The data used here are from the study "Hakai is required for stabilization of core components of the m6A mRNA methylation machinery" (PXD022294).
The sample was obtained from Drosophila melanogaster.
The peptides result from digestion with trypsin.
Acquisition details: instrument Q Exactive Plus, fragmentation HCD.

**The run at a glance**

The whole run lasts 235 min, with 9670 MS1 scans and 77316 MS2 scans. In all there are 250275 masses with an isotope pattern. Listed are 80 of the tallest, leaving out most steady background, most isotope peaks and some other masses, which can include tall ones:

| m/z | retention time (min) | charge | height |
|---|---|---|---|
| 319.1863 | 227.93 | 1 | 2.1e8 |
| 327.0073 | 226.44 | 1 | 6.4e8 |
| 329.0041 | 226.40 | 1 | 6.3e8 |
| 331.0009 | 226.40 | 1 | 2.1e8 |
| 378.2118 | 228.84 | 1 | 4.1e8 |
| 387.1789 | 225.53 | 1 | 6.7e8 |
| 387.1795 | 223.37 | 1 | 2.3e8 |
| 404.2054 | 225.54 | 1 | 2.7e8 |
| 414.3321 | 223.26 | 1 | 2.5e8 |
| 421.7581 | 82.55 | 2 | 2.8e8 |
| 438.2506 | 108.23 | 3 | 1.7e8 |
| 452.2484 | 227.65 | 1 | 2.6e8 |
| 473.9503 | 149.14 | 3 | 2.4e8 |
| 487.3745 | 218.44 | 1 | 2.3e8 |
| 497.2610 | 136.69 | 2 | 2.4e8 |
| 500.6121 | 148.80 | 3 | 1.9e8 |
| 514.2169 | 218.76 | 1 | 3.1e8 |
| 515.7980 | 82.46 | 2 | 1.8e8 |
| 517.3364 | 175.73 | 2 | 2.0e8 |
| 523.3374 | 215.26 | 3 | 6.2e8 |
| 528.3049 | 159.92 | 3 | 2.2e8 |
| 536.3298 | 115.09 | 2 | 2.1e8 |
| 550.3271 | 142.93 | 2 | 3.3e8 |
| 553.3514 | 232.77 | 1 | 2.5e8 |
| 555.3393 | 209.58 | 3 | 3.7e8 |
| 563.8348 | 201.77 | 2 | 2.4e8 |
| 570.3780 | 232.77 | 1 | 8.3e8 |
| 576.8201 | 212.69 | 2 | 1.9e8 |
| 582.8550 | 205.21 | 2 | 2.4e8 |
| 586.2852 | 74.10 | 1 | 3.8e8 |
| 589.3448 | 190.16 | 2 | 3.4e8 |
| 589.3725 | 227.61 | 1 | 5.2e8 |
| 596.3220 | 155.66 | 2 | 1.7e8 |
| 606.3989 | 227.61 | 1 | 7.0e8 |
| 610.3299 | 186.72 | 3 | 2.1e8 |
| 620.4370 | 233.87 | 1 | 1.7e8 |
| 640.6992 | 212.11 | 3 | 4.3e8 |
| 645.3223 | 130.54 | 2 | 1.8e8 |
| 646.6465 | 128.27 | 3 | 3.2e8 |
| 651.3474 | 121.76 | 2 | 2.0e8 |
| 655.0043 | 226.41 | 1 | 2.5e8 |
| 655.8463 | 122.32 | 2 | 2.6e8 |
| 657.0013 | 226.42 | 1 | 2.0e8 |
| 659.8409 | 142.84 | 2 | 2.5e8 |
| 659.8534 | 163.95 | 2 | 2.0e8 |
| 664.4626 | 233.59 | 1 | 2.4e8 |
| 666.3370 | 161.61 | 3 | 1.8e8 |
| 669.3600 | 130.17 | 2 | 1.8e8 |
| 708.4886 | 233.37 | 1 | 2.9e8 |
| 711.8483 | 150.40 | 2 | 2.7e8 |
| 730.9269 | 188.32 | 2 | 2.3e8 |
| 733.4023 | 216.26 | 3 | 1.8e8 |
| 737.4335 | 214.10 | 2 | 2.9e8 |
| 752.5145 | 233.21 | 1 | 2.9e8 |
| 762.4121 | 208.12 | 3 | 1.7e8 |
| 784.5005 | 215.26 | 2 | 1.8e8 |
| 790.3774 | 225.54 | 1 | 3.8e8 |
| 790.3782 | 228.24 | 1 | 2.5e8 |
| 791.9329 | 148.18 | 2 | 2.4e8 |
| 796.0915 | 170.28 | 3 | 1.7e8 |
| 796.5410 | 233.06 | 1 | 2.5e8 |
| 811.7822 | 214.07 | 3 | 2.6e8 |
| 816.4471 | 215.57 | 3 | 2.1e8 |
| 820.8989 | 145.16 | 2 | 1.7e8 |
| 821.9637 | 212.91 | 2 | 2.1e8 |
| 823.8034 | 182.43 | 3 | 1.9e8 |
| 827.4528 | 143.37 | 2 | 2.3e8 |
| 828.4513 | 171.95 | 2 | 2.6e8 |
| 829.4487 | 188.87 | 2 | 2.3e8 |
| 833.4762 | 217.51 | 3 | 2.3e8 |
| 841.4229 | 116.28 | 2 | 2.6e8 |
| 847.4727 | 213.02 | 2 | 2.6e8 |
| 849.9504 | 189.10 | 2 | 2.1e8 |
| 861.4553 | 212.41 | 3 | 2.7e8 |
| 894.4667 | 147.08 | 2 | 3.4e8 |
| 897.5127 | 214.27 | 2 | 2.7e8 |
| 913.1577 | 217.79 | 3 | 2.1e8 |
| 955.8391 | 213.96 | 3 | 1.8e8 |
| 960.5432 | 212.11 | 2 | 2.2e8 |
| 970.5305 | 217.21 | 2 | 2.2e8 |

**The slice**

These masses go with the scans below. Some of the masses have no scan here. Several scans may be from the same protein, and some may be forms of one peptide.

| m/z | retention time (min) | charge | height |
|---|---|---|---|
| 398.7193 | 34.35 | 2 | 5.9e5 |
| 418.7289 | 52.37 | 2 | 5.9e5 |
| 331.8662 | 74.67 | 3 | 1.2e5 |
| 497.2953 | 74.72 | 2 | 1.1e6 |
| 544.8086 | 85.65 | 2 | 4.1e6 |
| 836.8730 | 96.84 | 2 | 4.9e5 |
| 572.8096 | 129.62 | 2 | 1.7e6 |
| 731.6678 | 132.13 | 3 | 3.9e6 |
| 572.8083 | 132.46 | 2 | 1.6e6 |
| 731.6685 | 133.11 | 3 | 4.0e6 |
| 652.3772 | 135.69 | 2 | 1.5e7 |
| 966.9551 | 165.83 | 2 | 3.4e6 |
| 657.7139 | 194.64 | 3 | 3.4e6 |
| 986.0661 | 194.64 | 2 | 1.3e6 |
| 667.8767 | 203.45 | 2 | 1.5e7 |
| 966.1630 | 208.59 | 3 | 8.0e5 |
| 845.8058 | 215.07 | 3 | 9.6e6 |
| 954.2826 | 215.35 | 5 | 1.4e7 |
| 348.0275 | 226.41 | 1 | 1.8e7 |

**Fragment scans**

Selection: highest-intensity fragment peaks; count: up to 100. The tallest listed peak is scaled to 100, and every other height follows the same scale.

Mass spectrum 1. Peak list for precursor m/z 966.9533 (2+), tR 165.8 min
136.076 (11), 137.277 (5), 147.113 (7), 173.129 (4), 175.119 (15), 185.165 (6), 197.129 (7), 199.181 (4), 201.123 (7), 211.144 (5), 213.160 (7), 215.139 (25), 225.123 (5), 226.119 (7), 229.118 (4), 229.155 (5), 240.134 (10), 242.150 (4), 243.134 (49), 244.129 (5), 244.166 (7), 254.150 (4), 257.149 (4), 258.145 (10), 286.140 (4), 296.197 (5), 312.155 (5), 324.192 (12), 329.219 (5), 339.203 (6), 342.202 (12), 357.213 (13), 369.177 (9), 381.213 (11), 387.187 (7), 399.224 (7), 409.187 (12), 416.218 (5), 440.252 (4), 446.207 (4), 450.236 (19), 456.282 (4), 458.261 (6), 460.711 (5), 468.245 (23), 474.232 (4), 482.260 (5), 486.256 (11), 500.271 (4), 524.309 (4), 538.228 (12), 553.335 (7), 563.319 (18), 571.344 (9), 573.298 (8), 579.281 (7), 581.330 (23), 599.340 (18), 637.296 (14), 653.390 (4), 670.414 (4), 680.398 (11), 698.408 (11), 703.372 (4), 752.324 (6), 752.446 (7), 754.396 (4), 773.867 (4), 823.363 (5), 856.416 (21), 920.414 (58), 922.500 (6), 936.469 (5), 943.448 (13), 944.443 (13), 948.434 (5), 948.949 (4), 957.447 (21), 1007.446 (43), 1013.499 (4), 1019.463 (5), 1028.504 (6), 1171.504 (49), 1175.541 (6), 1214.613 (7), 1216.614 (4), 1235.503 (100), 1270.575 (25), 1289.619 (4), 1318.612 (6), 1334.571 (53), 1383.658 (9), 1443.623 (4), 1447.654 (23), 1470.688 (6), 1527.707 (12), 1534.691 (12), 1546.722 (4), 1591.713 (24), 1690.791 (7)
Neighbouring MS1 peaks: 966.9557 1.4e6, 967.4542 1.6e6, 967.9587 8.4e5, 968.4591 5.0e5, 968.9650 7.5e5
Top hit: ELVGSLVC(+125.05)SPADVESM(+15.99)R [99%]
Protein: HECT and RLD domain containing E3 ubiquitin ligase 4, isoform C (Herc4, E8NHA2)
Fragment assignments:
- int SL-CO, 173.129
- y1, 175.119
- int LV-CO, 185.165
- int SL, 201.123
- int LV, 213.160
- a2, 215.139
- b2-H2O, 225.123
- int VGS-H2O, 226.119
- int VE, 229.118
- int GSL-H2O, 240.134
- b2, 243.134
- int VGS, 244.129
- int GSL, 258.145
- int ADV, 286.140
- b3-H2O, 324.192
- b3, 342.202
- int LVGS, 357.213
- b4-H2O, 381.213
- b4, 399.224
- y3, 409.187
- a5, 458.261
- y8²⁺, 460.711
- b5-H2O, 468.245
- y4-CH4SO, 474.232
- b5, 486.256
- y4, 538.228
- a6, 571.344
- y5-CH4SO, 573.298
- b6-H2O, 581.330
- b6, 599.340
- y5, 637.296
- a7, 670.414
- b7-H2O, 680.398
- b7, 698.408
- y6, 752.324
- y7, 823.363
- y8-CH4SO, 856.416
- y8, 920.414
- y9-CH4SO, 943.448
- y9-CH4SO iso1, 944.443
- y9, 1007.446
- b9, 1013.499
- y10-CH4SO, 1171.504
- y10, 1235.503
- y11-CH4SO, 1270.575
- y11, 1334.571
- y12-CH4SO, 1383.658
- y12, 1447.654
- y13-CH4SO, 1470.688
- y14-CH4SO, 1527.707
- y13, 1534.691
- y14, 1591.713
- y15, 1690.791

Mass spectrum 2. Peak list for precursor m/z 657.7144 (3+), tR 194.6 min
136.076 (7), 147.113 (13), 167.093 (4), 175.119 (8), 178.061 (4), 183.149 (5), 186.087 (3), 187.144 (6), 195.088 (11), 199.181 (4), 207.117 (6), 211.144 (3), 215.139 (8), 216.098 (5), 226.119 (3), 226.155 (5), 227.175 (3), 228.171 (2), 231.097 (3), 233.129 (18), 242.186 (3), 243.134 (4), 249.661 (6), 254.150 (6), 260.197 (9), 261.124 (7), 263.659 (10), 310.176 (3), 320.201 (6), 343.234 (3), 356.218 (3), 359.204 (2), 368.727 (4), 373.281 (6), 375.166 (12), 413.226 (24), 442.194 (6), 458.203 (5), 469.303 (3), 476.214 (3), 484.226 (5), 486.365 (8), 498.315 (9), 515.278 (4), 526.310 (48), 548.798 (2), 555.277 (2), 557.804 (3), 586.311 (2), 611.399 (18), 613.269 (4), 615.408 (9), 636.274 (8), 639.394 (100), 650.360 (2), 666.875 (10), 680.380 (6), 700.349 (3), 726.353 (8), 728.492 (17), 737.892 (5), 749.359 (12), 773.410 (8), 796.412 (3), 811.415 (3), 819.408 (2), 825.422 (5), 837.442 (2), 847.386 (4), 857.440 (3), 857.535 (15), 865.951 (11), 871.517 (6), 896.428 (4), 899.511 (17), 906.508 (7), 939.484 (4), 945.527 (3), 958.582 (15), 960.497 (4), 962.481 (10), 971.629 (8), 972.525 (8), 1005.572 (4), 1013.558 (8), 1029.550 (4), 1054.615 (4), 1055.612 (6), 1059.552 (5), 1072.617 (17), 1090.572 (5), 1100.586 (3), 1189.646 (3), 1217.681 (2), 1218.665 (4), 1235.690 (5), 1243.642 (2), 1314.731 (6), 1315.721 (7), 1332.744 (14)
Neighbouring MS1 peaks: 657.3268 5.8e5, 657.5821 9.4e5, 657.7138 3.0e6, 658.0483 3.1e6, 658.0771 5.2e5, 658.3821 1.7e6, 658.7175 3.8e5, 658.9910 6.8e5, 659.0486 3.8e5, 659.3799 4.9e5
Top hit: RQQLLPYNTELEIILK [99%]
Protein: HECT and RLD domain containing E3 ubiquitin ligase 4, isoform C (Herc4, E8NHA2)
Fragment assignments:
- Imm-Y, 136.076
- y1, 147.113
- int LP-CO, 183.149
- y3²⁺, 187.144
- int LL-CO, 199.181
- b3²⁺, 207.117
- int LP, 211.144
- int EL-CO, 215.139
- int NT, 216.098
- int LL, 227.175
- int TE, 231.097
- int PY-CO, 233.129
- y2-H2O, 242.186
- int EL, 243.134
- y2, 260.197
- int PY, 261.124
- b4²⁺, 263.659
- b5²⁺, 320.201
- int LEI, 356.218
- b6²⁺, 368.727
- y3, 373.281
- int PYN, 375.166
- b3, 413.226
- int LEII, 469.303
- int PYNT, 476.214
- y4, 486.365
- a4, 498.315
- b4, 526.310
- b9-H2O²⁺, 548.798
- b9²⁺, 557.804
- a5, 611.399
- y5, 615.408
- b5, 639.394
- y11²⁺, 666.875
- y6, 728.492
- y7, 857.535
- a7, 871.517
- b7, 899.511
- y8, 958.582
- b8, 1013.558
- y9-H2O, 1054.615
- y9-H2O iso1, 1055.612
- y9, 1072.617
- y10-H2O, 1217.681
- y10-NH3, 1218.665
- y10, 1235.690
- b10, 1243.642
- y11-H2O, 1314.731
- y11-NH3, 1315.721
- y11, 1332.744

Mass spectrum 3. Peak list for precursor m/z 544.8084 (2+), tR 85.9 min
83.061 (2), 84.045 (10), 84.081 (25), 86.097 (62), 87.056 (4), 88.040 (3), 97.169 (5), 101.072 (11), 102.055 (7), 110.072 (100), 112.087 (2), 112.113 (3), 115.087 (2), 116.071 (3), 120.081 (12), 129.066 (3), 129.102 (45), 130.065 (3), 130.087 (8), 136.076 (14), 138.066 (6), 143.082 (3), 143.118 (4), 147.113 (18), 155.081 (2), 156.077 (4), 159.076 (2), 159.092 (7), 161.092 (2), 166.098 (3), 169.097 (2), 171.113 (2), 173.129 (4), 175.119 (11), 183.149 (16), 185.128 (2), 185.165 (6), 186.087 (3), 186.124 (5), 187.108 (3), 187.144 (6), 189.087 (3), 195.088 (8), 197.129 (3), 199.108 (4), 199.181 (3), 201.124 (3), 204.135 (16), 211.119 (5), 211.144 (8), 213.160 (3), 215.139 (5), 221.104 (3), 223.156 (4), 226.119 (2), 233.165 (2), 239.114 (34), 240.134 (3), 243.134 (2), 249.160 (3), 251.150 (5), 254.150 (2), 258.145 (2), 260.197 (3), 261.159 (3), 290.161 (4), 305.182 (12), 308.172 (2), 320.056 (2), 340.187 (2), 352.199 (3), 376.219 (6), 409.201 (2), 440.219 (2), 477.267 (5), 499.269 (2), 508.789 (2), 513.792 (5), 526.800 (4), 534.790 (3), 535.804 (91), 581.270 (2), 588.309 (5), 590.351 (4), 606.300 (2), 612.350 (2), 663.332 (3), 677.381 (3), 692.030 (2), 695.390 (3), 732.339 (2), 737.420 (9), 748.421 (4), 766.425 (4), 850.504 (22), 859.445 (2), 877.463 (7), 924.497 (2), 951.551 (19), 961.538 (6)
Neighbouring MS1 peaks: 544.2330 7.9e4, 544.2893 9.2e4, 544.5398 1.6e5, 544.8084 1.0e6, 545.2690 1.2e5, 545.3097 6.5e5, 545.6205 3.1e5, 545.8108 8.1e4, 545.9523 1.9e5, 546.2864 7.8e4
Top hit: HTLFLTATGK [99%]
Protein: HECT and RLD domain containing E3 ubiquitin ligase 4, isoform C (Herc4, E8NHA2)
Fragment assignments:
- Imm-K-NH3, 84.081
- Imm-L/I, 86.097
- Imm-H, 110.072
- Imm-F, 120.081
- y1-H2O, 129.102
- y1-NH3, 130.087
- y1, 147.113
- int TG, 159.076
- y2-H2O, 186.124
- y2-NH3, 187.108
- int TL-CO, 187.144
- int TL-H2O, 197.129
- y2, 204.135
- a2, 211.119
- int TL, 215.139
- b2-H2O, 221.104
- int LF-CO, 233.165
- b2, 239.114
- int LF, 261.159
- y3, 305.182
- b3, 352.199
- y4, 376.219
- y5, 477.267
- b4, 499.269
- parent-H2O²⁺, 535.804
- y6, 590.351
- b5, 612.350
- b6-H2O, 695.390
- y7, 737.420
- b7-H2O, 766.425
- y8, 850.504
- b9-H2O, 924.497
- y9, 951.551

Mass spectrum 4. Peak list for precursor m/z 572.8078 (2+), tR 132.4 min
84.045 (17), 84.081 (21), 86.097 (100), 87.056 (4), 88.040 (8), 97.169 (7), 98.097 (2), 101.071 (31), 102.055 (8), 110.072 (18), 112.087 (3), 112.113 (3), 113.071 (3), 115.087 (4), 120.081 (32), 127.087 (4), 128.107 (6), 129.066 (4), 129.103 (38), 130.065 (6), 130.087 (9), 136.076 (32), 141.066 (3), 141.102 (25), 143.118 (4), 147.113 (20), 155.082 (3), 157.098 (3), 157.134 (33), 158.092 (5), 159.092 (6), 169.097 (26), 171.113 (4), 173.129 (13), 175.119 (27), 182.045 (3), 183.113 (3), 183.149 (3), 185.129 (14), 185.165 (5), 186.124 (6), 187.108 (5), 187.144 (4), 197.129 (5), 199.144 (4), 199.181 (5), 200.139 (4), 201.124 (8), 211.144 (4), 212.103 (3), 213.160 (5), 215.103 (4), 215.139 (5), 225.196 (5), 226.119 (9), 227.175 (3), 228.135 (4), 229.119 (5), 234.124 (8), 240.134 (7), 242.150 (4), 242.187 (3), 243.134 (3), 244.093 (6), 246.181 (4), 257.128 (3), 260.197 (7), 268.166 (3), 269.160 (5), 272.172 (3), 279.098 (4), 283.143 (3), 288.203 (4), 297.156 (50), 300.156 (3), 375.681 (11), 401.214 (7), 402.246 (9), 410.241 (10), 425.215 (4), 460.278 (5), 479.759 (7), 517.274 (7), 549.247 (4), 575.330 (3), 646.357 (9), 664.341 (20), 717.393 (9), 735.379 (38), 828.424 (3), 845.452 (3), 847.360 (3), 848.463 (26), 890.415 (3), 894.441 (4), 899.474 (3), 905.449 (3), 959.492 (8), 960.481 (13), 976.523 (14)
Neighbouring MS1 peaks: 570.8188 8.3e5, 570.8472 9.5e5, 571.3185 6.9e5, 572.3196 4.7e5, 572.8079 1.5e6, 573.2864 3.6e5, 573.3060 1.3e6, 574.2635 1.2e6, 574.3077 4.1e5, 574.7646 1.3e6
Top hit: (+26.02)-AAQLAFDNLR [85%]
Protein: HECT and RLD domain containing E3 ubiquitin ligase 4, isoform C (Herc4, E8NHA2)
Fragment assignments:
- Imm-Q-NH3, 84.045
- Imm-L/I, 86.097
- Imm-N, 87.056
- Imm-D, 88.040
- Imm-Q, 101.071
- Imm-R-NH3, 112.087
- Imm-F, 120.081
- a2, 141.102
- int LA-CO, 157.134
- y1-NH3, 158.092
- b2, 169.097
- y1, 175.119
- int LA, 185.129
- int NL-CO, 200.139
- int NL, 228.135
- int QL, 242.150
- a3, 269.160
- y2, 288.203
- b3, 297.156
- y3, 402.246
- b4, 410.241
- y8-H2O²⁺, 479.759
- y4, 517.274
- y5, 664.341
- y6, 735.379
- y7, 848.463
- y8-NH3, 959.492
- y8, 976.523

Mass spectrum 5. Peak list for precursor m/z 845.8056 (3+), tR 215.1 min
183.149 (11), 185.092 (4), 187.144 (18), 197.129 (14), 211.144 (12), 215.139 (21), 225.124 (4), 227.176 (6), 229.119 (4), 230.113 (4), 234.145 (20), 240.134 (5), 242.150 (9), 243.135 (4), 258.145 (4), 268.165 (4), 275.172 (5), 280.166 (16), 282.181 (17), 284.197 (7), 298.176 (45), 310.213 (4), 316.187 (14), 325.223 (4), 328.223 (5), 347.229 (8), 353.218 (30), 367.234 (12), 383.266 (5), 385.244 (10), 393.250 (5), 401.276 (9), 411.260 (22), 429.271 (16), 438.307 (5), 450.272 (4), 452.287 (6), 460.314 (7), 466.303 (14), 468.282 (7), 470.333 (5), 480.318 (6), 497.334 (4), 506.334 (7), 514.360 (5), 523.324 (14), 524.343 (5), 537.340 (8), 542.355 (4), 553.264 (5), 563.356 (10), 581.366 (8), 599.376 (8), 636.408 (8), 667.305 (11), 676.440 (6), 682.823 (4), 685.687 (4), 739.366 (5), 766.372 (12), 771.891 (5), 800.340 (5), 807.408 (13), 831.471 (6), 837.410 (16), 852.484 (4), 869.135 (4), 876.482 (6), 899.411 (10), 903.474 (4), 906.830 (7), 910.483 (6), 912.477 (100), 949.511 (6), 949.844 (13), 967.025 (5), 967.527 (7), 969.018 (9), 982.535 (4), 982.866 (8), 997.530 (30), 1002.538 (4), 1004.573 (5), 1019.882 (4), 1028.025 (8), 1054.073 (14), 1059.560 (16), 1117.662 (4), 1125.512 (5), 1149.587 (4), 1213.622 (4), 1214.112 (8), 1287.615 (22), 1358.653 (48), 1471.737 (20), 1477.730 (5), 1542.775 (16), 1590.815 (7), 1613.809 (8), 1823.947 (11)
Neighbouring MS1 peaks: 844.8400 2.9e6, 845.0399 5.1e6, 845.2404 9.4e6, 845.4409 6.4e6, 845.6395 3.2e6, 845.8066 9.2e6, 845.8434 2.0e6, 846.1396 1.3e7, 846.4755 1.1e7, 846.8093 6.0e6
Top hit: LTTLLGIPLAAIAC(+125.05)GGNHSFLISK [99%]
Protein: HECT and RLD domain containing E3 ubiquitin ligase 4, isoform C (Herc4, E8NHA2)
Fragment assignments:
- int IP-CO, 183.149
- a2, 187.144
- b2-H2O, 197.129
- int IP, 211.144
- b2, 215.139
- int LL, 227.176
- y2, 234.145
- int GIP, 268.165
- int PLA, 282.181
- int LLG, 284.197
- b3-H2O, 298.176
- int TLL-H2O, 310.213
- b3, 316.187
- int TLL, 328.223
- y3, 347.229
- int PLAA, 353.218
- int TLLG, 385.244
- a4, 401.276
- b4-H2O, 411.260
- b4, 429.271
- y4, 460.314
- int PLAAI, 466.303
- a5, 514.360
- b5-H2O, 524.343
- int PLAAIA, 537.340
- b5, 542.355
- b6-H2O, 581.366
- b6, 599.376
- y14²⁺, 771.891
- y15²⁺, 807.408
- y7, 831.471
- y17-H2O²⁺, 903.474
- y17²⁺, 912.477
- y18²⁺, 969.018
- y19²⁺, 997.530
- y9, 1002.538
- y20²⁺, 1054.073
- y10, 1059.560
- y11, 1287.615
- y12, 1358.653
- y13, 1471.737
- y14, 1542.775
- y15, 1613.809
- y17, 1823.947

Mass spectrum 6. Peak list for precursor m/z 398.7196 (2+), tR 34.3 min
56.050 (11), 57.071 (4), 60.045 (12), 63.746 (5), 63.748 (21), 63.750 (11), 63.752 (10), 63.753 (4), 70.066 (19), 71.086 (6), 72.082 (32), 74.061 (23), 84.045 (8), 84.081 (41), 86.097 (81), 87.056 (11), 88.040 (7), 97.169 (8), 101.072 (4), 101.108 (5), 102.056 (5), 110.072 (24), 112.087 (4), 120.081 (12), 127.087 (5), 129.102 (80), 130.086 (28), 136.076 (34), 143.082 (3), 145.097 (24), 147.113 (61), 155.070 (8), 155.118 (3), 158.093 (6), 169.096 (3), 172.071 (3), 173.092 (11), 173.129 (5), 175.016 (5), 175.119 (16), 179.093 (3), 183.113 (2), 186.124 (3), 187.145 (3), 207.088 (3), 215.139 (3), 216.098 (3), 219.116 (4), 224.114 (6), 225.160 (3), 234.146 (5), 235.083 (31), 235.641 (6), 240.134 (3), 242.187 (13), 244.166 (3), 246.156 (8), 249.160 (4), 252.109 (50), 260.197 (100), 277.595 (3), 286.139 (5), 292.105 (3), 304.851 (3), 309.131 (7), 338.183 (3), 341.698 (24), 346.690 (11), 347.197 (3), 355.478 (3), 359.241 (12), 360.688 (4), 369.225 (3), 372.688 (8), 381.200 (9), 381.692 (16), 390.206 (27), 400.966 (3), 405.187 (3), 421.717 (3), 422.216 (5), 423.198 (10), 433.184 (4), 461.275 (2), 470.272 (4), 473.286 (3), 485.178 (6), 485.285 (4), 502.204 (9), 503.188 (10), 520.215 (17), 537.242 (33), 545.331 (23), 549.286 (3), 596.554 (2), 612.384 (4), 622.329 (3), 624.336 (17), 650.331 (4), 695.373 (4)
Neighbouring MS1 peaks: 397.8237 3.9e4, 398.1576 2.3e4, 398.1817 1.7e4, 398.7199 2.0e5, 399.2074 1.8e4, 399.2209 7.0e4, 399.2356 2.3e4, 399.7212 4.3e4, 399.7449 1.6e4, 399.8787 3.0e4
Top hit: NHGLDLK [90%]
Protein: HECT and RLD domain containing E3 ubiquitin ligase 4, isoform C (Herc4, E8NHA2)
Fragment assignments:
- Imm-K-NH3, 84.081
- Imm-L/I, 86.097
- a1, 87.056
- Imm-D, 88.040
- Imm-K, 101.108
- Imm-H, 110.072
- y1-H2O, 129.102
- y1-NH3, 130.086
- y1, 147.113
- a2, 224.114
- b2-NH3, 235.083
- y2-H2O, 242.187
- b2, 252.109
- y2, 260.197
- int GLD, 286.139
- b3-NH3, 292.105
- b3, 309.131
- y6²⁺, 341.698
- parent-NH3²⁺, 390.206
- b4-NH3, 405.187
- b4, 422.216
- int HGLD, 423.198
- b5-NH3, 520.215
- b5, 537.242
- y5, 545.331
- a6, 622.329
- b6, 650.331

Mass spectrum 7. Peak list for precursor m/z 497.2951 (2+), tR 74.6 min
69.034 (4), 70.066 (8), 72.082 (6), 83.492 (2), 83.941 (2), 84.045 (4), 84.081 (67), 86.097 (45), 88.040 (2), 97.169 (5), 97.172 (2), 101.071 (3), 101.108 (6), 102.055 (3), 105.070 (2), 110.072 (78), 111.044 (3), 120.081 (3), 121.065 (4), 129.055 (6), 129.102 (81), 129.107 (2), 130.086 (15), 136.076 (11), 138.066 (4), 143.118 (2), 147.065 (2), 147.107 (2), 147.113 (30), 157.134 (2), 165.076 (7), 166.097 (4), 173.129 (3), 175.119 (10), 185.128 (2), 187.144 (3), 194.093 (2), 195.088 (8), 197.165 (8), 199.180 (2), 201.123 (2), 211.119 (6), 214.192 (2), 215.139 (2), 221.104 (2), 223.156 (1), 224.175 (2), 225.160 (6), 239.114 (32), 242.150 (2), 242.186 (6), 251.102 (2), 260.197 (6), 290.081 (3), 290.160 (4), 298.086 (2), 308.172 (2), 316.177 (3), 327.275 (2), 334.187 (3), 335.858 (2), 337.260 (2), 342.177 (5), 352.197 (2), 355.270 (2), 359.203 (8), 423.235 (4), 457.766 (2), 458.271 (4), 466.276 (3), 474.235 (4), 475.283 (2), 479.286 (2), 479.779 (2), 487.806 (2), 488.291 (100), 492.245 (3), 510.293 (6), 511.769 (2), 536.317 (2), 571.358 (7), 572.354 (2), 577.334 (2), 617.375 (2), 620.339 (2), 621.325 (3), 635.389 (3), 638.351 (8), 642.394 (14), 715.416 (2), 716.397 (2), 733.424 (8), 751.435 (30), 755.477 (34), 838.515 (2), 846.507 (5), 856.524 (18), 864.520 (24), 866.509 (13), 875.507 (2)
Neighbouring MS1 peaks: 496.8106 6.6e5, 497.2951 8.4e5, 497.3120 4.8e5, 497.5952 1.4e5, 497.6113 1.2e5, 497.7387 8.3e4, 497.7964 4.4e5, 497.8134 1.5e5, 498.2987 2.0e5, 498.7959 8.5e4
Top hit: HTLALVPSR [99%]
Protein: HECT and RLD domain containing E3 ubiquitin ligase 4, isoform C (Herc4, E8NHA2)
Fragment assignments:
- Imm-P, 70.066
- Imm-V, 72.082
- Imm-L/I, 86.097
- Imm-H, 110.072
- int LA-CO, 157.134
- y1, 175.119
- int LA, 185.128
- int TL-CO, 187.144
- a2, 211.119
- int TL, 215.139
- b2-H2O, 221.104
- b2, 239.114
- b3-H2O, 334.187
- y3-NH3, 342.177
- b3, 352.197
- y3, 359.203
- b4, 423.235
- y4, 458.271
- parent-H2O²⁺, 488.291
- b5, 536.317
- y5, 571.358
- b6-H2O, 617.375
- b6, 635.389
- y6, 642.394
- y7, 755.477
- y8-H2O, 838.515
- y8, 856.524
Probable second peptide in the scan: KLIQSYIK (2+), giving y1 147.113, b2 242.186, y2 260.197, b3 355.270, y4 510.293, y5 638.351, b6 733.424, y6 751.435, b7 846.507, y7 864.520

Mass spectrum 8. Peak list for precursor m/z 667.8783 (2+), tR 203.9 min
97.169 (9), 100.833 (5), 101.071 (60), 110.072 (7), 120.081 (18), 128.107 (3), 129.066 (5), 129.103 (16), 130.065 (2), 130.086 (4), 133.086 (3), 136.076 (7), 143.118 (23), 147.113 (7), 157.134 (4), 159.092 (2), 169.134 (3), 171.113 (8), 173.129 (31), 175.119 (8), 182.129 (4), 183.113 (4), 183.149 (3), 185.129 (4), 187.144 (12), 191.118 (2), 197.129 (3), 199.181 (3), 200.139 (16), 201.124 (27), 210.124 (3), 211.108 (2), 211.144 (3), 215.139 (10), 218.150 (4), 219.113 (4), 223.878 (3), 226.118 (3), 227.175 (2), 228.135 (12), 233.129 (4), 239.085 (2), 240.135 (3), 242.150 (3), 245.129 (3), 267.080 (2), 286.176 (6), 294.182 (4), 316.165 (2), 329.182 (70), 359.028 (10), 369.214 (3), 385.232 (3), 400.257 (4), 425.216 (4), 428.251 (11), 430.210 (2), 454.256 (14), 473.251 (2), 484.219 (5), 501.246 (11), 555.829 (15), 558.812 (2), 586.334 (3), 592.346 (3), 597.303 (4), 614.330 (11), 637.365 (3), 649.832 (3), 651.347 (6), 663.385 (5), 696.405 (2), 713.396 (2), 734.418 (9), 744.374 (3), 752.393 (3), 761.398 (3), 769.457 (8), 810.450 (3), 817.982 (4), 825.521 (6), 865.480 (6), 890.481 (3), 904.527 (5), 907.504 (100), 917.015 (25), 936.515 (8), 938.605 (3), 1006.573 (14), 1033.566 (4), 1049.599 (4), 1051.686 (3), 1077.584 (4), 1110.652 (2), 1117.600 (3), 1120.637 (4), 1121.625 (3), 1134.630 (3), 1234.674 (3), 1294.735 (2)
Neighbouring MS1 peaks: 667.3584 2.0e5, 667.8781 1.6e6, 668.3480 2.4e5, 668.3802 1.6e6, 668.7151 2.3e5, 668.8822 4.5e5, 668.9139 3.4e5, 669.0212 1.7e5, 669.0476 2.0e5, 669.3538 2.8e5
Top hit: SLQVPFANAIFK [99%]
Protein: HECT and RLD domain containing E3 ubiquitin ligase 4, isoform C (Herc4, E8NHA2)
Fragment assignments:
- Imm-Q, 101.071
- Imm-F, 120.081
- y1-H2O, 129.103
- y1-NH3, 130.086
- y1, 147.113
- a2, 173.129
- b2-H2O, 183.113
- b2, 201.124
- y2, 294.182
- int PFA, 316.165
- b3, 329.182
- a4, 400.257
- b4, 428.251
- int PFAN, 430.210
- y8²⁺, 454.256
- int PFANA, 501.246
- y5, 592.346
- int PFANAI, 614.330
- y6, 663.385
- y7, 810.450
- y8-NH3, 890.481
- y8, 907.504
- y9, 1006.573
- y10-NH3, 1117.600
- y10, 1134.630

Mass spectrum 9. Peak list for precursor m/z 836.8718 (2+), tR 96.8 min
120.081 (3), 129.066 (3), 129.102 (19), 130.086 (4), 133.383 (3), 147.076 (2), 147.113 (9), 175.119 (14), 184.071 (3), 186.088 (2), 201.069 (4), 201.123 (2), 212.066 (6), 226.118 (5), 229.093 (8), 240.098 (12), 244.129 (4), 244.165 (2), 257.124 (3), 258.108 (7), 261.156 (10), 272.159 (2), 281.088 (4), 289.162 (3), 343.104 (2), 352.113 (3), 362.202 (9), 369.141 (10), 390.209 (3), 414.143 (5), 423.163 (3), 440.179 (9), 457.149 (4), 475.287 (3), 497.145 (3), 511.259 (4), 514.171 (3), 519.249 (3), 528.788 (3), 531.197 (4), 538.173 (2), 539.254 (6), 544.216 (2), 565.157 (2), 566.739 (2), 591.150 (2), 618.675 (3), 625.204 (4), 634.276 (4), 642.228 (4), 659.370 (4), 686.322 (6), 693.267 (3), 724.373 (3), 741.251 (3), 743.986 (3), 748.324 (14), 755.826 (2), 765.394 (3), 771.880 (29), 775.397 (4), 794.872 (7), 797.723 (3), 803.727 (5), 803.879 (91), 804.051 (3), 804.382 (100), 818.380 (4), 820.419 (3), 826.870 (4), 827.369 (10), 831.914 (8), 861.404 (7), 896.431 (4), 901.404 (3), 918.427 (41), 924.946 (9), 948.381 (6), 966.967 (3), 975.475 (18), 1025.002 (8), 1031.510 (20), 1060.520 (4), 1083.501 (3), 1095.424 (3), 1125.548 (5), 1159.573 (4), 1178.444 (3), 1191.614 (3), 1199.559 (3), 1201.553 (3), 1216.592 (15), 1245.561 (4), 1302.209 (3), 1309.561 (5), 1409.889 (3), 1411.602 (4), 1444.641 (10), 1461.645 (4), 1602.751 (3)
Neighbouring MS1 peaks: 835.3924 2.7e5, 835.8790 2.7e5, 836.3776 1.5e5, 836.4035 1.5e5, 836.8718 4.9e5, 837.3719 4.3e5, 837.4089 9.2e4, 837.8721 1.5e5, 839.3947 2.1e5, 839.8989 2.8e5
Top hit: NNC(+125.05)GQLGLNDETNR [99%]
Protein: HECT and RLD domain containing E3 ubiquitin ligase 4, isoform C (Herc4, E8NHA2)
Fragment assignments:
- y1, 175.119
- b2-NH3, 212.066
- b2, 229.093
- y2, 289.162
- y3, 390.209
- int C(+125.05)GQ, 414.143
- b3, 457.149
- b4-NH3, 497.145
- b4, 514.171
- y4, 519.249
- b5-NH3, 625.204
- y5, 634.276
- b5, 642.228
- y6, 748.324
- y7, 861.404
- y8-NH3, 901.404
- y8, 918.427
- y9, 1031.510
- y10, 1159.573
- y11-NH3, 1199.559
- y11, 1216.592
- y12, 1444.641

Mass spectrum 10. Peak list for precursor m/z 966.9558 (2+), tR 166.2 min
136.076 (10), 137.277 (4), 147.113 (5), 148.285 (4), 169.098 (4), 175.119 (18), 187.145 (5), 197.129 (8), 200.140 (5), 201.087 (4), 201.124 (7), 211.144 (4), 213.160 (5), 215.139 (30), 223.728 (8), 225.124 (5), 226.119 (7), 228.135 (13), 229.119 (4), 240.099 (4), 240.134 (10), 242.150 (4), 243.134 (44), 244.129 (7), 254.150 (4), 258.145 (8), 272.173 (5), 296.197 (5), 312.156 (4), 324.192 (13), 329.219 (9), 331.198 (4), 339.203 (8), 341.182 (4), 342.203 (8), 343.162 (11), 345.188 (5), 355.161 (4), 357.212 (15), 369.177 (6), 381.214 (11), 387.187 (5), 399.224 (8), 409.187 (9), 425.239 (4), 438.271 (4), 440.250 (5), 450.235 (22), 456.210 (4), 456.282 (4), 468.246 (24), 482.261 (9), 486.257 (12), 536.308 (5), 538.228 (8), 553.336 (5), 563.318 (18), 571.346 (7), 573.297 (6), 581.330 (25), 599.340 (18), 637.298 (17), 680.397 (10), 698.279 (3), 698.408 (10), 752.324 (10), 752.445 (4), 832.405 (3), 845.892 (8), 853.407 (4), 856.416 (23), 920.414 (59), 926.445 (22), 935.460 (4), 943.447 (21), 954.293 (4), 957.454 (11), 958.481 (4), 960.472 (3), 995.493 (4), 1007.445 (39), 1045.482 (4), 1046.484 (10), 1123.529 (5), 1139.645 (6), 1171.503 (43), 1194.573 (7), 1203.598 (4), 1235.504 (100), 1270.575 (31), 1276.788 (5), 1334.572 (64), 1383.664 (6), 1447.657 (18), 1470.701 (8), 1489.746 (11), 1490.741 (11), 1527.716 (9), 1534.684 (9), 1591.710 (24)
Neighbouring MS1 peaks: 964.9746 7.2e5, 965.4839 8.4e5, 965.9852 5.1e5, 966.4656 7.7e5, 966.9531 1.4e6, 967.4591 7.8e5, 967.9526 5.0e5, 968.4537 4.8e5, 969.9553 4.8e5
Same precursor as scan 1 and at about the same time. Shared peaks include scan 1's y6, y8, y9, y10, y11, y12, y13 and y14.
Top hit: ELVGSLVC(+125.05)SPADVESM(+15.99)R [99%]
Protein: HECT and RLD domain containing E3 ubiquitin ligase 4, isoform C (Herc4, E8NHA2)
Fragment assignments:
- int PA, 169.098
- y1, 175.119
- int SL, 201.124
- int LV, 213.160
- a2, 215.139
- b2-H2O, 225.124
- int VGS-H2O, 226.119
- int VE, 229.119
- int GSL-H2O, 240.134
- b2, 243.134
- int VGS, 244.129
- int GSL, 258.145
- b3-H2O, 324.192
- b3, 342.203
- y3-CH4SO, 345.188
- int LVGS, 357.212
- b4-H2O, 381.214
- b4, 399.224
- y3, 409.187
- b5-H2O, 468.246
- b5, 486.257
- y4, 538.228
- a6, 571.346
- y5-CH4SO, 573.297
- b6-H2O, 581.330
- b6, 599.340
- y5, 637.298
- b7-H2O, 680.397
- b7, 698.408
- y6, 752.324
- y15²⁺, 845.892
- y8-CH4SO, 856.416
- y8, 920.414
- y9-CH4SO, 943.447
- b9-H2O, 995.493
- y9, 1007.445
- y10-CH4SO, 1171.503
- y10, 1235.504
- y11-CH4SO, 1270.575
- y11, 1334.572
- y12-CH4SO, 1383.664
- y12, 1447.657
- y14-CH4SO, 1527.716
- y13, 1534.684
- y14, 1591.710

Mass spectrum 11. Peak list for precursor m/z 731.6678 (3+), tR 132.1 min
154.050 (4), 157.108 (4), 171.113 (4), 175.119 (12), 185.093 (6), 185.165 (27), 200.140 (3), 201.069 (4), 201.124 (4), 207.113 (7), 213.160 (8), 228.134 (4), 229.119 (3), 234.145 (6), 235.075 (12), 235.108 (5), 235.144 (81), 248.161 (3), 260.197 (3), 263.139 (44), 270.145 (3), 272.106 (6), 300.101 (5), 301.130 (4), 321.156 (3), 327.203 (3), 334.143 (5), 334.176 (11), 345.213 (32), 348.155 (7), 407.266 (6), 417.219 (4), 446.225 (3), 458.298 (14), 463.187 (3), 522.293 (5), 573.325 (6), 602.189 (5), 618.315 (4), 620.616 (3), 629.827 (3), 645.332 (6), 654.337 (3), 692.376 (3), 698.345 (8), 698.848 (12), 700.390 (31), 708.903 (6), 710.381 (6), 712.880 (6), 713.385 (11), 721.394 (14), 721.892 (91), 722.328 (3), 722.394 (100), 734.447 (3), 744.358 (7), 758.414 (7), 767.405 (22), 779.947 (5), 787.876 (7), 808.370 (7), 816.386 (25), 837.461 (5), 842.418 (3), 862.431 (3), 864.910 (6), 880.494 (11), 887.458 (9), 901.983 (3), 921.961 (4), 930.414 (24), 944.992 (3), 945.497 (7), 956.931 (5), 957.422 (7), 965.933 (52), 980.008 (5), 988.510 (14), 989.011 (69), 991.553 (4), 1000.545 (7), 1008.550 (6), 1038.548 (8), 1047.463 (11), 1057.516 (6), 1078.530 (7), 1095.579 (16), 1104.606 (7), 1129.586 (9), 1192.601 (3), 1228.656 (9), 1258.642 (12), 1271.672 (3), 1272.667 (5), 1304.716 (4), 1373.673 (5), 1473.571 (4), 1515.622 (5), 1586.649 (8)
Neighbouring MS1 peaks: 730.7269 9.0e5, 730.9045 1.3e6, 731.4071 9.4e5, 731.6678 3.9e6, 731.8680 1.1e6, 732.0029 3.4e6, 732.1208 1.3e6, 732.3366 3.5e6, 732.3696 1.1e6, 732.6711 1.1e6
Top hit: VYAC(+125.05)GSNDYSQLGHDLPTK [99%]
Protein: HECT and RLD domain containing E3 ubiquitin ligase 4, isoform C (Herc4, E8NHA2)
Fragment assignments:
- a2, 235.144
- y2, 248.161
- b2, 263.139
- y3-H2O, 327.203
- b3, 334.176
- y3, 345.213
- y4, 458.298
- y5, 573.325
- y16³⁺, 620.616
- y11²⁺, 629.827
- y6-H2O, 692.376
- y6, 710.381
- y13²⁺, 744.358
- y7, 767.405
- y14²⁺, 787.876
- y15²⁺, 816.386
- y8, 880.494
- y16²⁺, 930.414
- y17-H2O²⁺, 956.931
- y17-NH3²⁺, 957.422
- y17²⁺, 965.933
- y9, 1008.550
- y18²⁺, 1047.463
- y10, 1095.579
- y11, 1258.642
- y12, 1373.673

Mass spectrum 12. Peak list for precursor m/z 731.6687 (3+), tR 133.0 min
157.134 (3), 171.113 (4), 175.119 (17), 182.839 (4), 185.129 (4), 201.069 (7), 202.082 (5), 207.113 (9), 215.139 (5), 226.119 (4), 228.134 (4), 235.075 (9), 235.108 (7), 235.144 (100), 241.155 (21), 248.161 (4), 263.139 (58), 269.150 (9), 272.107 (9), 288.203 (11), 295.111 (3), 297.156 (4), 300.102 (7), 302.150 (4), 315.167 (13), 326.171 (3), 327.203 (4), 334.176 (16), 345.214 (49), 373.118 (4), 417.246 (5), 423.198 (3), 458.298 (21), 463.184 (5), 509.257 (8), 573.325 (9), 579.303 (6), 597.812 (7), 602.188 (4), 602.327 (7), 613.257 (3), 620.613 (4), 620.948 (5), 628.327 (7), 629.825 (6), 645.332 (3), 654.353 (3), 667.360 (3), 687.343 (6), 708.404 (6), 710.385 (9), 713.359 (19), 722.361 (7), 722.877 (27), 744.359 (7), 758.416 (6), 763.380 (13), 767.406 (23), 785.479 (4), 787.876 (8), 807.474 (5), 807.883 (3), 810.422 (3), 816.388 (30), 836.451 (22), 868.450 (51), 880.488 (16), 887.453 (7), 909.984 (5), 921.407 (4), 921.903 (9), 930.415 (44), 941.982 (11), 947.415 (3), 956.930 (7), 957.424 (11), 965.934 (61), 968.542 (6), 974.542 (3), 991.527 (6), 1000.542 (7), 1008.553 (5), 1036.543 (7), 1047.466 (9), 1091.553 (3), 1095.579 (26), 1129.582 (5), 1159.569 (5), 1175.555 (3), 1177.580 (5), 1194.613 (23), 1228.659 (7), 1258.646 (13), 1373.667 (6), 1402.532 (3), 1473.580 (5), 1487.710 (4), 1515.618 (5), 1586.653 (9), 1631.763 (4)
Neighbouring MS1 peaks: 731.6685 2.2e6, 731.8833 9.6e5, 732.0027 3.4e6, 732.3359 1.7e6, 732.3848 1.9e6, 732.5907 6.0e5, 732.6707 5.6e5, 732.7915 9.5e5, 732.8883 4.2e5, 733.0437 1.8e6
Same precursor as scan 11. The peaks in common include that scan's y12, y13²⁺, y14²⁺, y15²⁺, y16²⁺, y16³⁺, y17²⁺ and y18²⁺.
Top hit: VYAC(+125.05)GSNDYSQLGHDLPTK [99%]
Protein: HECT and RLD domain containing E3 ubiquitin ligase 4, isoform C (Herc4, E8NHA2)
Fragment assignments:
- int LG, 171.113
- int SN, 202.082
- int YA-CO, 207.113
- int YA, 235.108
- a2, 235.144
- y2, 248.161
- b2, 263.139
- int AC(+125.05)-CO, 272.107
- int AC(+125.05), 300.102
- int DLP, 326.171
- y3-H2O, 327.203
- b3, 334.176
- y3, 345.214
- int C(+125.05)GS, 373.118
- int LGHD, 423.198
- y4, 458.298
- y5, 573.325
- y16³⁺, 620.613
- y16³⁺ iso1, 620.948
- y11²⁺, 629.825
- y12²⁺, 687.343
- y6, 710.385
- y13²⁺, 744.359
- y7, 767.406
- y14²⁺, 787.876
- y15²⁺, 816.388
- y8, 880.488
- y16-H2O²⁺, 921.407
- y16-NH3²⁺, 921.903
- y16²⁺, 930.415
- y17-H2O²⁺, 956.930
- y17-NH3²⁺, 957.424
- y17²⁺, 965.934
- y9-NH3, 991.527
- y9, 1008.553
- y18²⁺, 1047.466
- y10, 1095.579
- y11, 1258.646
- y12, 1373.667
- y13, 1487.710
- y15, 1631.763

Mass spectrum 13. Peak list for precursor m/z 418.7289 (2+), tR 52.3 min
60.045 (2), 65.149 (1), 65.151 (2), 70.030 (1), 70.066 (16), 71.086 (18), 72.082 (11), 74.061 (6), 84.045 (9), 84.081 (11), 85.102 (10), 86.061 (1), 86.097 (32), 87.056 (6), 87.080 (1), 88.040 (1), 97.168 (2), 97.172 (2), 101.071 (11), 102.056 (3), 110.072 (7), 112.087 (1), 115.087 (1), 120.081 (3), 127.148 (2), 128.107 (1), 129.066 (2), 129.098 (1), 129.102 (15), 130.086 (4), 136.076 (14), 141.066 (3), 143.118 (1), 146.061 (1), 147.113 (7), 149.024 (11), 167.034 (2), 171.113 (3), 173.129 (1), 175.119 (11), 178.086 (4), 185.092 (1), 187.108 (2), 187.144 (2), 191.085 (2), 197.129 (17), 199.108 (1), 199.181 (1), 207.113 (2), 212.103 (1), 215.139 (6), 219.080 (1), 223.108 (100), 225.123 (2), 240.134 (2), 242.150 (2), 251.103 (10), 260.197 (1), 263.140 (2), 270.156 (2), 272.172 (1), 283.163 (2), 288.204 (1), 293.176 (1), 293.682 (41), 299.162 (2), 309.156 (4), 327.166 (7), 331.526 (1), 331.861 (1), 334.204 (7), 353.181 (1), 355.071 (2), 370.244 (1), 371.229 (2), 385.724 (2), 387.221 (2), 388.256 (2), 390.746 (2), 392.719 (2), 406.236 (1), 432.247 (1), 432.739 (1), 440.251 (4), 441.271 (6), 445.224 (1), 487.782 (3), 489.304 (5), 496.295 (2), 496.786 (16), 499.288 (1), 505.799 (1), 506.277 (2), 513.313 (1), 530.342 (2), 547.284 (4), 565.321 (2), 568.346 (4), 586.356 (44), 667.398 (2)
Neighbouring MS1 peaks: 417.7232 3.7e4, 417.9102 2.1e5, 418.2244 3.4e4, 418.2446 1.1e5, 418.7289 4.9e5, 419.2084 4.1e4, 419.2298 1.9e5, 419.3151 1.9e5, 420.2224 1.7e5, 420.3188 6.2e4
Top hit: SYPTQLK [99%]
Protein: HECT and RLD domain containing E3 ubiquitin ligase 4, isoform C (Herc4, E8NHA2)
Fragment assignments:
- a1, 60.045
- Imm-P, 70.066
- Imm-T, 74.061
- Imm-Q-NH3, 84.045
- Imm-K-NH3, 84.081
- Imm-L/I, 86.097
- Imm-Q, 101.071
- y1-H2O, 129.102
- y1-NH3, 130.086
- Imm-Y, 136.076
- y1, 147.113
- int PT-CO, 171.113
- int PT, 199.108
- a2, 223.108
- int QL, 242.150
- b2, 251.103
- y2, 260.197
- y5²⁺, 293.682
- int PTQ-H2O, 309.156
- int PTQ, 327.166
- y3-H2O, 370.244
- y3-NH3, 371.229
- y3, 388.256
- int PTQL, 440.251
- y4, 489.304
- y5-H2O, 568.346
- y5, 586.356

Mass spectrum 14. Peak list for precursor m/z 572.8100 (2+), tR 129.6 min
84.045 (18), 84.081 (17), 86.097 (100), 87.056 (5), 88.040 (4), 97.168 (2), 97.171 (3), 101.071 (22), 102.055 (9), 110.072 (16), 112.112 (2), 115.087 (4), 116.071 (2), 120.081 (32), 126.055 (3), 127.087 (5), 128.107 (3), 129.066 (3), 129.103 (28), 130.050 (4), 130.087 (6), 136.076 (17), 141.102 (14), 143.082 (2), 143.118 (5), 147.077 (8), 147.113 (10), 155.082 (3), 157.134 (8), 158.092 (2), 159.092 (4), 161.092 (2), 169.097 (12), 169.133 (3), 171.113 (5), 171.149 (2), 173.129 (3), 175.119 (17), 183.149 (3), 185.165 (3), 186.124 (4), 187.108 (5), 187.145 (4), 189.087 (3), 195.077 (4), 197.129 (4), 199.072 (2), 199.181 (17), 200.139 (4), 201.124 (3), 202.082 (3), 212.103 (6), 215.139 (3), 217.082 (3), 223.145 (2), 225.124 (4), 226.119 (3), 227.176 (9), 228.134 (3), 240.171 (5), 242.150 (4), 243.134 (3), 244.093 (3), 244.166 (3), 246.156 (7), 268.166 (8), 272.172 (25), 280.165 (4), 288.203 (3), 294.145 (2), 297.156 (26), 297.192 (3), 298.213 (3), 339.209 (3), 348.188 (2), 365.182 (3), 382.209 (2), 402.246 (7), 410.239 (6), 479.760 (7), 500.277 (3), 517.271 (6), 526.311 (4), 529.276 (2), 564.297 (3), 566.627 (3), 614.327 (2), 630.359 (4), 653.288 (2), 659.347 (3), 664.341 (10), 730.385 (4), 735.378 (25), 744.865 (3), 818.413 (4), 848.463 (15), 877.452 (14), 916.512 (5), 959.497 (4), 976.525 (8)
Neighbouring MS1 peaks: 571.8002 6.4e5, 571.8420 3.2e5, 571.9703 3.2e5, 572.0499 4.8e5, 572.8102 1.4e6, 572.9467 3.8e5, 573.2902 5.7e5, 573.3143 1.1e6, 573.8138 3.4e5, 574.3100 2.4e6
Same precursor as scan 4, but 3 min earlier. Shared peaks include scan 4's y1, y2, y3, y4, y5, y6, y7 and y8.
Top hit: (+26.02)-AAQLAFDNLR [85%]
Protein: HECT and RLD domain containing E3 ubiquitin ligase 4, isoform C (Herc4, E8NHA2)
Fragment assignments:
- Imm-Q-NH3, 84.045
- Imm-L/I, 86.097
- Imm-N, 87.056
- Imm-D, 88.040
- Imm-Q, 101.071
- Imm-F, 120.081
- a2, 141.102
- y1-NH3, 158.092
- b2, 169.097
- y1, 175.119
- y2, 288.203
- b3, 297.156
- y3, 402.246
- b4, 410.239
- y8-H2O²⁺, 479.760
- y4, 517.271
- parent-NH3²⁺, 564.297
- y5, 664.341
- y6, 735.378
- y7, 848.463
- y8-NH3, 959.497
- y8, 976.525

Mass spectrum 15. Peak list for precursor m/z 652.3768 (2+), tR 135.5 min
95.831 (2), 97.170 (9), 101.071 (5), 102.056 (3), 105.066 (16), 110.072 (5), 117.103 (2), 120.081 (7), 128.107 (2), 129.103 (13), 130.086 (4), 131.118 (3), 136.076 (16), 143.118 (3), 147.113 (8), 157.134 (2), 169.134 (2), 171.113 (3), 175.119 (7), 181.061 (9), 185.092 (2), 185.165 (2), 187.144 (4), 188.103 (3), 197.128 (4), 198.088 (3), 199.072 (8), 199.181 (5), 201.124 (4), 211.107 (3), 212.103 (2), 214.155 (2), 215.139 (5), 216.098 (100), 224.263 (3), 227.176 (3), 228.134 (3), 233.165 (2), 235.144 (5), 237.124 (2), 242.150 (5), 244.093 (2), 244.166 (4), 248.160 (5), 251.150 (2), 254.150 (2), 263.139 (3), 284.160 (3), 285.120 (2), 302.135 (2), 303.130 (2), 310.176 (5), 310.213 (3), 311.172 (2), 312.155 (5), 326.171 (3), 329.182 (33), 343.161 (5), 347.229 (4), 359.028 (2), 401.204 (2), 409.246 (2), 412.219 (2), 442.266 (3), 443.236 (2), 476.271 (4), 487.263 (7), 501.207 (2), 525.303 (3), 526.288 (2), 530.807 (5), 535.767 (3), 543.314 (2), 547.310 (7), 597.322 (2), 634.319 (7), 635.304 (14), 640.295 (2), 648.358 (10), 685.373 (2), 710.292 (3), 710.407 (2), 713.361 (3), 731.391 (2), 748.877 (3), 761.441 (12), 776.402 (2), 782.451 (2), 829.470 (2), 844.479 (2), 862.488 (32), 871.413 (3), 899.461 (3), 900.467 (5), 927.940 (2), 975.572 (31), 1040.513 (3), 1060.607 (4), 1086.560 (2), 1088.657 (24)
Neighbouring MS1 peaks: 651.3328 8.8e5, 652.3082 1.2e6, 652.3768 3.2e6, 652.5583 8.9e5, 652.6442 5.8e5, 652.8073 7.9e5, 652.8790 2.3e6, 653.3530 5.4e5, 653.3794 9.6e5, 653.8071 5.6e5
Top hit: SQILTLTAEVTK [99%]
Protein: HECT and RLD domain containing E3 ubiquitin ligase 4, isoform C (Herc4, E8NHA2)
Fragment assignments:
- Imm-Q, 101.071
- Imm-E, 102.056
- y1-H2O, 129.103
- y1-NH3, 130.086
- y1, 147.113
- int LT-CO, 187.144
- a2, 188.103
- int LT-H2O, 197.128
- b2-H2O, 198.088
- b2-NH3, 199.072
- int IL-CO, 199.181
- int VT, 201.124
- int QI-CO, 214.155
- int LT, 215.139
- b2, 216.098
- int IL, 227.176
- int QI, 242.150
- y2, 248.160
- int TAE, 302.135
- b3-H2O, 311.172
- b3-NH3, 312.155
- b3, 329.182
- y3, 347.229
- int TAEV, 401.204
- b4, 442.266
- y4, 476.271
- b5-H2O, 525.303
- b5-NH3, 526.288
- b5, 543.314
- y5, 547.310
- y6, 648.358
- y7, 761.441
- y8-H2O, 844.479
- y8, 862.488
- y9, 975.572
- y10, 1088.657

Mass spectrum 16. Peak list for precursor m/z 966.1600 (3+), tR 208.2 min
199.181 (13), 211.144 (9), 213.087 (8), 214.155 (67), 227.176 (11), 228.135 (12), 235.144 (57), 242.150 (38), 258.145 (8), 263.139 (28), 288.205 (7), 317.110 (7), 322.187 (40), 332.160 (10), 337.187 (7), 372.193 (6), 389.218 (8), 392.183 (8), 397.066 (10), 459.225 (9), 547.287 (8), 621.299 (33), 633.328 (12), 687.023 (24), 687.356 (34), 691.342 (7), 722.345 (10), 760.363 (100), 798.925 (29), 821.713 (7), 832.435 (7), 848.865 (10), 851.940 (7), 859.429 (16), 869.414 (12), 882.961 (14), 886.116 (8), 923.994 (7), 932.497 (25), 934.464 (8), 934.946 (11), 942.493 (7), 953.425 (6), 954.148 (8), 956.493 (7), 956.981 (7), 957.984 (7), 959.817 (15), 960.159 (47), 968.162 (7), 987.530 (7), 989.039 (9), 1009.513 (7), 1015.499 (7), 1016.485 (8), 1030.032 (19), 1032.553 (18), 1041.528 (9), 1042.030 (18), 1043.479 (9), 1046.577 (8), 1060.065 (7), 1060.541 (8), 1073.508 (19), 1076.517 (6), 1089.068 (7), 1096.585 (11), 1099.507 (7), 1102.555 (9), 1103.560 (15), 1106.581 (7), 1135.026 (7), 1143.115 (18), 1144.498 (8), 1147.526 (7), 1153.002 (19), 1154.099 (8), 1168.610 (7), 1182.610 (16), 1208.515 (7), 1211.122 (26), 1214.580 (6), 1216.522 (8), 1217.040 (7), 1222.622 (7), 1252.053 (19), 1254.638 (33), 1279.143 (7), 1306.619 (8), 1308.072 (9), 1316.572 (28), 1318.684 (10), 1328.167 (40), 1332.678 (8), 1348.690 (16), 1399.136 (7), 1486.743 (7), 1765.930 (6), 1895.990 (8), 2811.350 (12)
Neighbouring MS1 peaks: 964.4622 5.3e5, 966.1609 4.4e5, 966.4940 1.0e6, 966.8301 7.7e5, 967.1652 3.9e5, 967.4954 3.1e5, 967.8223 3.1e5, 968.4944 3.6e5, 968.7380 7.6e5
Top hit: QIFSGGDQSIVTTTLFVDKVPPEDFR [99%]
Protein: HECT and RLD domain containing E3 ubiquitin ligase 4, isoform C (Herc4, E8NHA2)
Fragment assignments:
- a2, 214.155
- b2, 242.150
- int SGGD, 317.110
- y2, 322.187
- y5²⁺, 332.160
- b3-NH3, 372.193
- b3, 389.218
- b4-NH3, 459.225
- y6, 760.363
- y14²⁺, 832.435
- y7, 859.429
- y15²⁺, 882.961
- y16²⁺, 932.497
- parent-H2O³⁺, 960.159
- y8, 987.530
- y17²⁺, 989.039
- y18²⁺, 1032.553
- b20-H2O²⁺, 1060.065
- b20-NH3²⁺, 1060.541
- y19²⁺, 1096.585
- y9, 1102.555
- y20²⁺, 1154.099
- y21²⁺, 1182.610
- y22²⁺, 1211.122
- y23²⁺, 1254.638
- b24-H2O²⁺, 1279.143
- y24²⁺, 1328.167
- y11, 1348.690

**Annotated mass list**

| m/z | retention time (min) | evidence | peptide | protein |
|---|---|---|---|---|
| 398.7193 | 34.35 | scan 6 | NHGLDLK | Herc4 |
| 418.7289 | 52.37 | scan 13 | SYPTQLK | Herc4 |
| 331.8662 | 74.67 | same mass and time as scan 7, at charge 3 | HTLALVPSR | Herc4 |
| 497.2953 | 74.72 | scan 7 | HTLALVPSR | Herc4 |
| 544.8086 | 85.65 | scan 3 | HTLFLTATGK | Herc4 |
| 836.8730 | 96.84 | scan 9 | NNC(+125.05)GQLGLNDETNR | Herc4 |
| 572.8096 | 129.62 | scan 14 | (+26.02)-AAQLAFDNLR | Herc4 |
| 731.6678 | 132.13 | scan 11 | VYAC(+125.05)GSNDYSQLGHDLPTK | Herc4 |
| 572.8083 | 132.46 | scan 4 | (+26.02)-AAQLAFDNLR | Herc4 |
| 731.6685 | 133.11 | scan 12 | VYAC(+125.05)GSNDYSQLGHDLPTK | Herc4 |
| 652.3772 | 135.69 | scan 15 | SQILTLTAEVTK | Herc4 |
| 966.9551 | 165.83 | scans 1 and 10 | ELVGSLVC(+125.05)SPADVESM(+15.99)R | Herc4 |
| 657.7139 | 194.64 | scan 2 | RQQLLPYNTELEIILK | Herc4 |
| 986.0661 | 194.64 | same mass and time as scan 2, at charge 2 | RQQLLPYNTELEIILK | Herc4 |
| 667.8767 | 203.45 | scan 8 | SLQVPFANAIFK | Herc4 |
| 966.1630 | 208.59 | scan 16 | QIFSGGDQSIVTTTLFVDKVPPEDFR | Herc4 |
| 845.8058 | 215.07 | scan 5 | LTTLLGIPLAAIAC(+125.05)GGNHSFLISK | Herc4 |
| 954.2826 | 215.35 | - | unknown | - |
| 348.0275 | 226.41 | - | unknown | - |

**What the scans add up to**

- Scans 1, 2, 3, 4, 5, 6, 7, 8, 9, 10, 11, 12, 13, 14, 15 and 16: 13 peptides of HECT and RLD domain containing E3 ubiquitin ligase 4, isoform C (Herc4, E8NHA2). These scans cover residues 51-79, 197-220, 230-250, 318-326, 380-405, 411-422, 469-485, 503-519, 538-549 and 601-616 of its 1062 residues.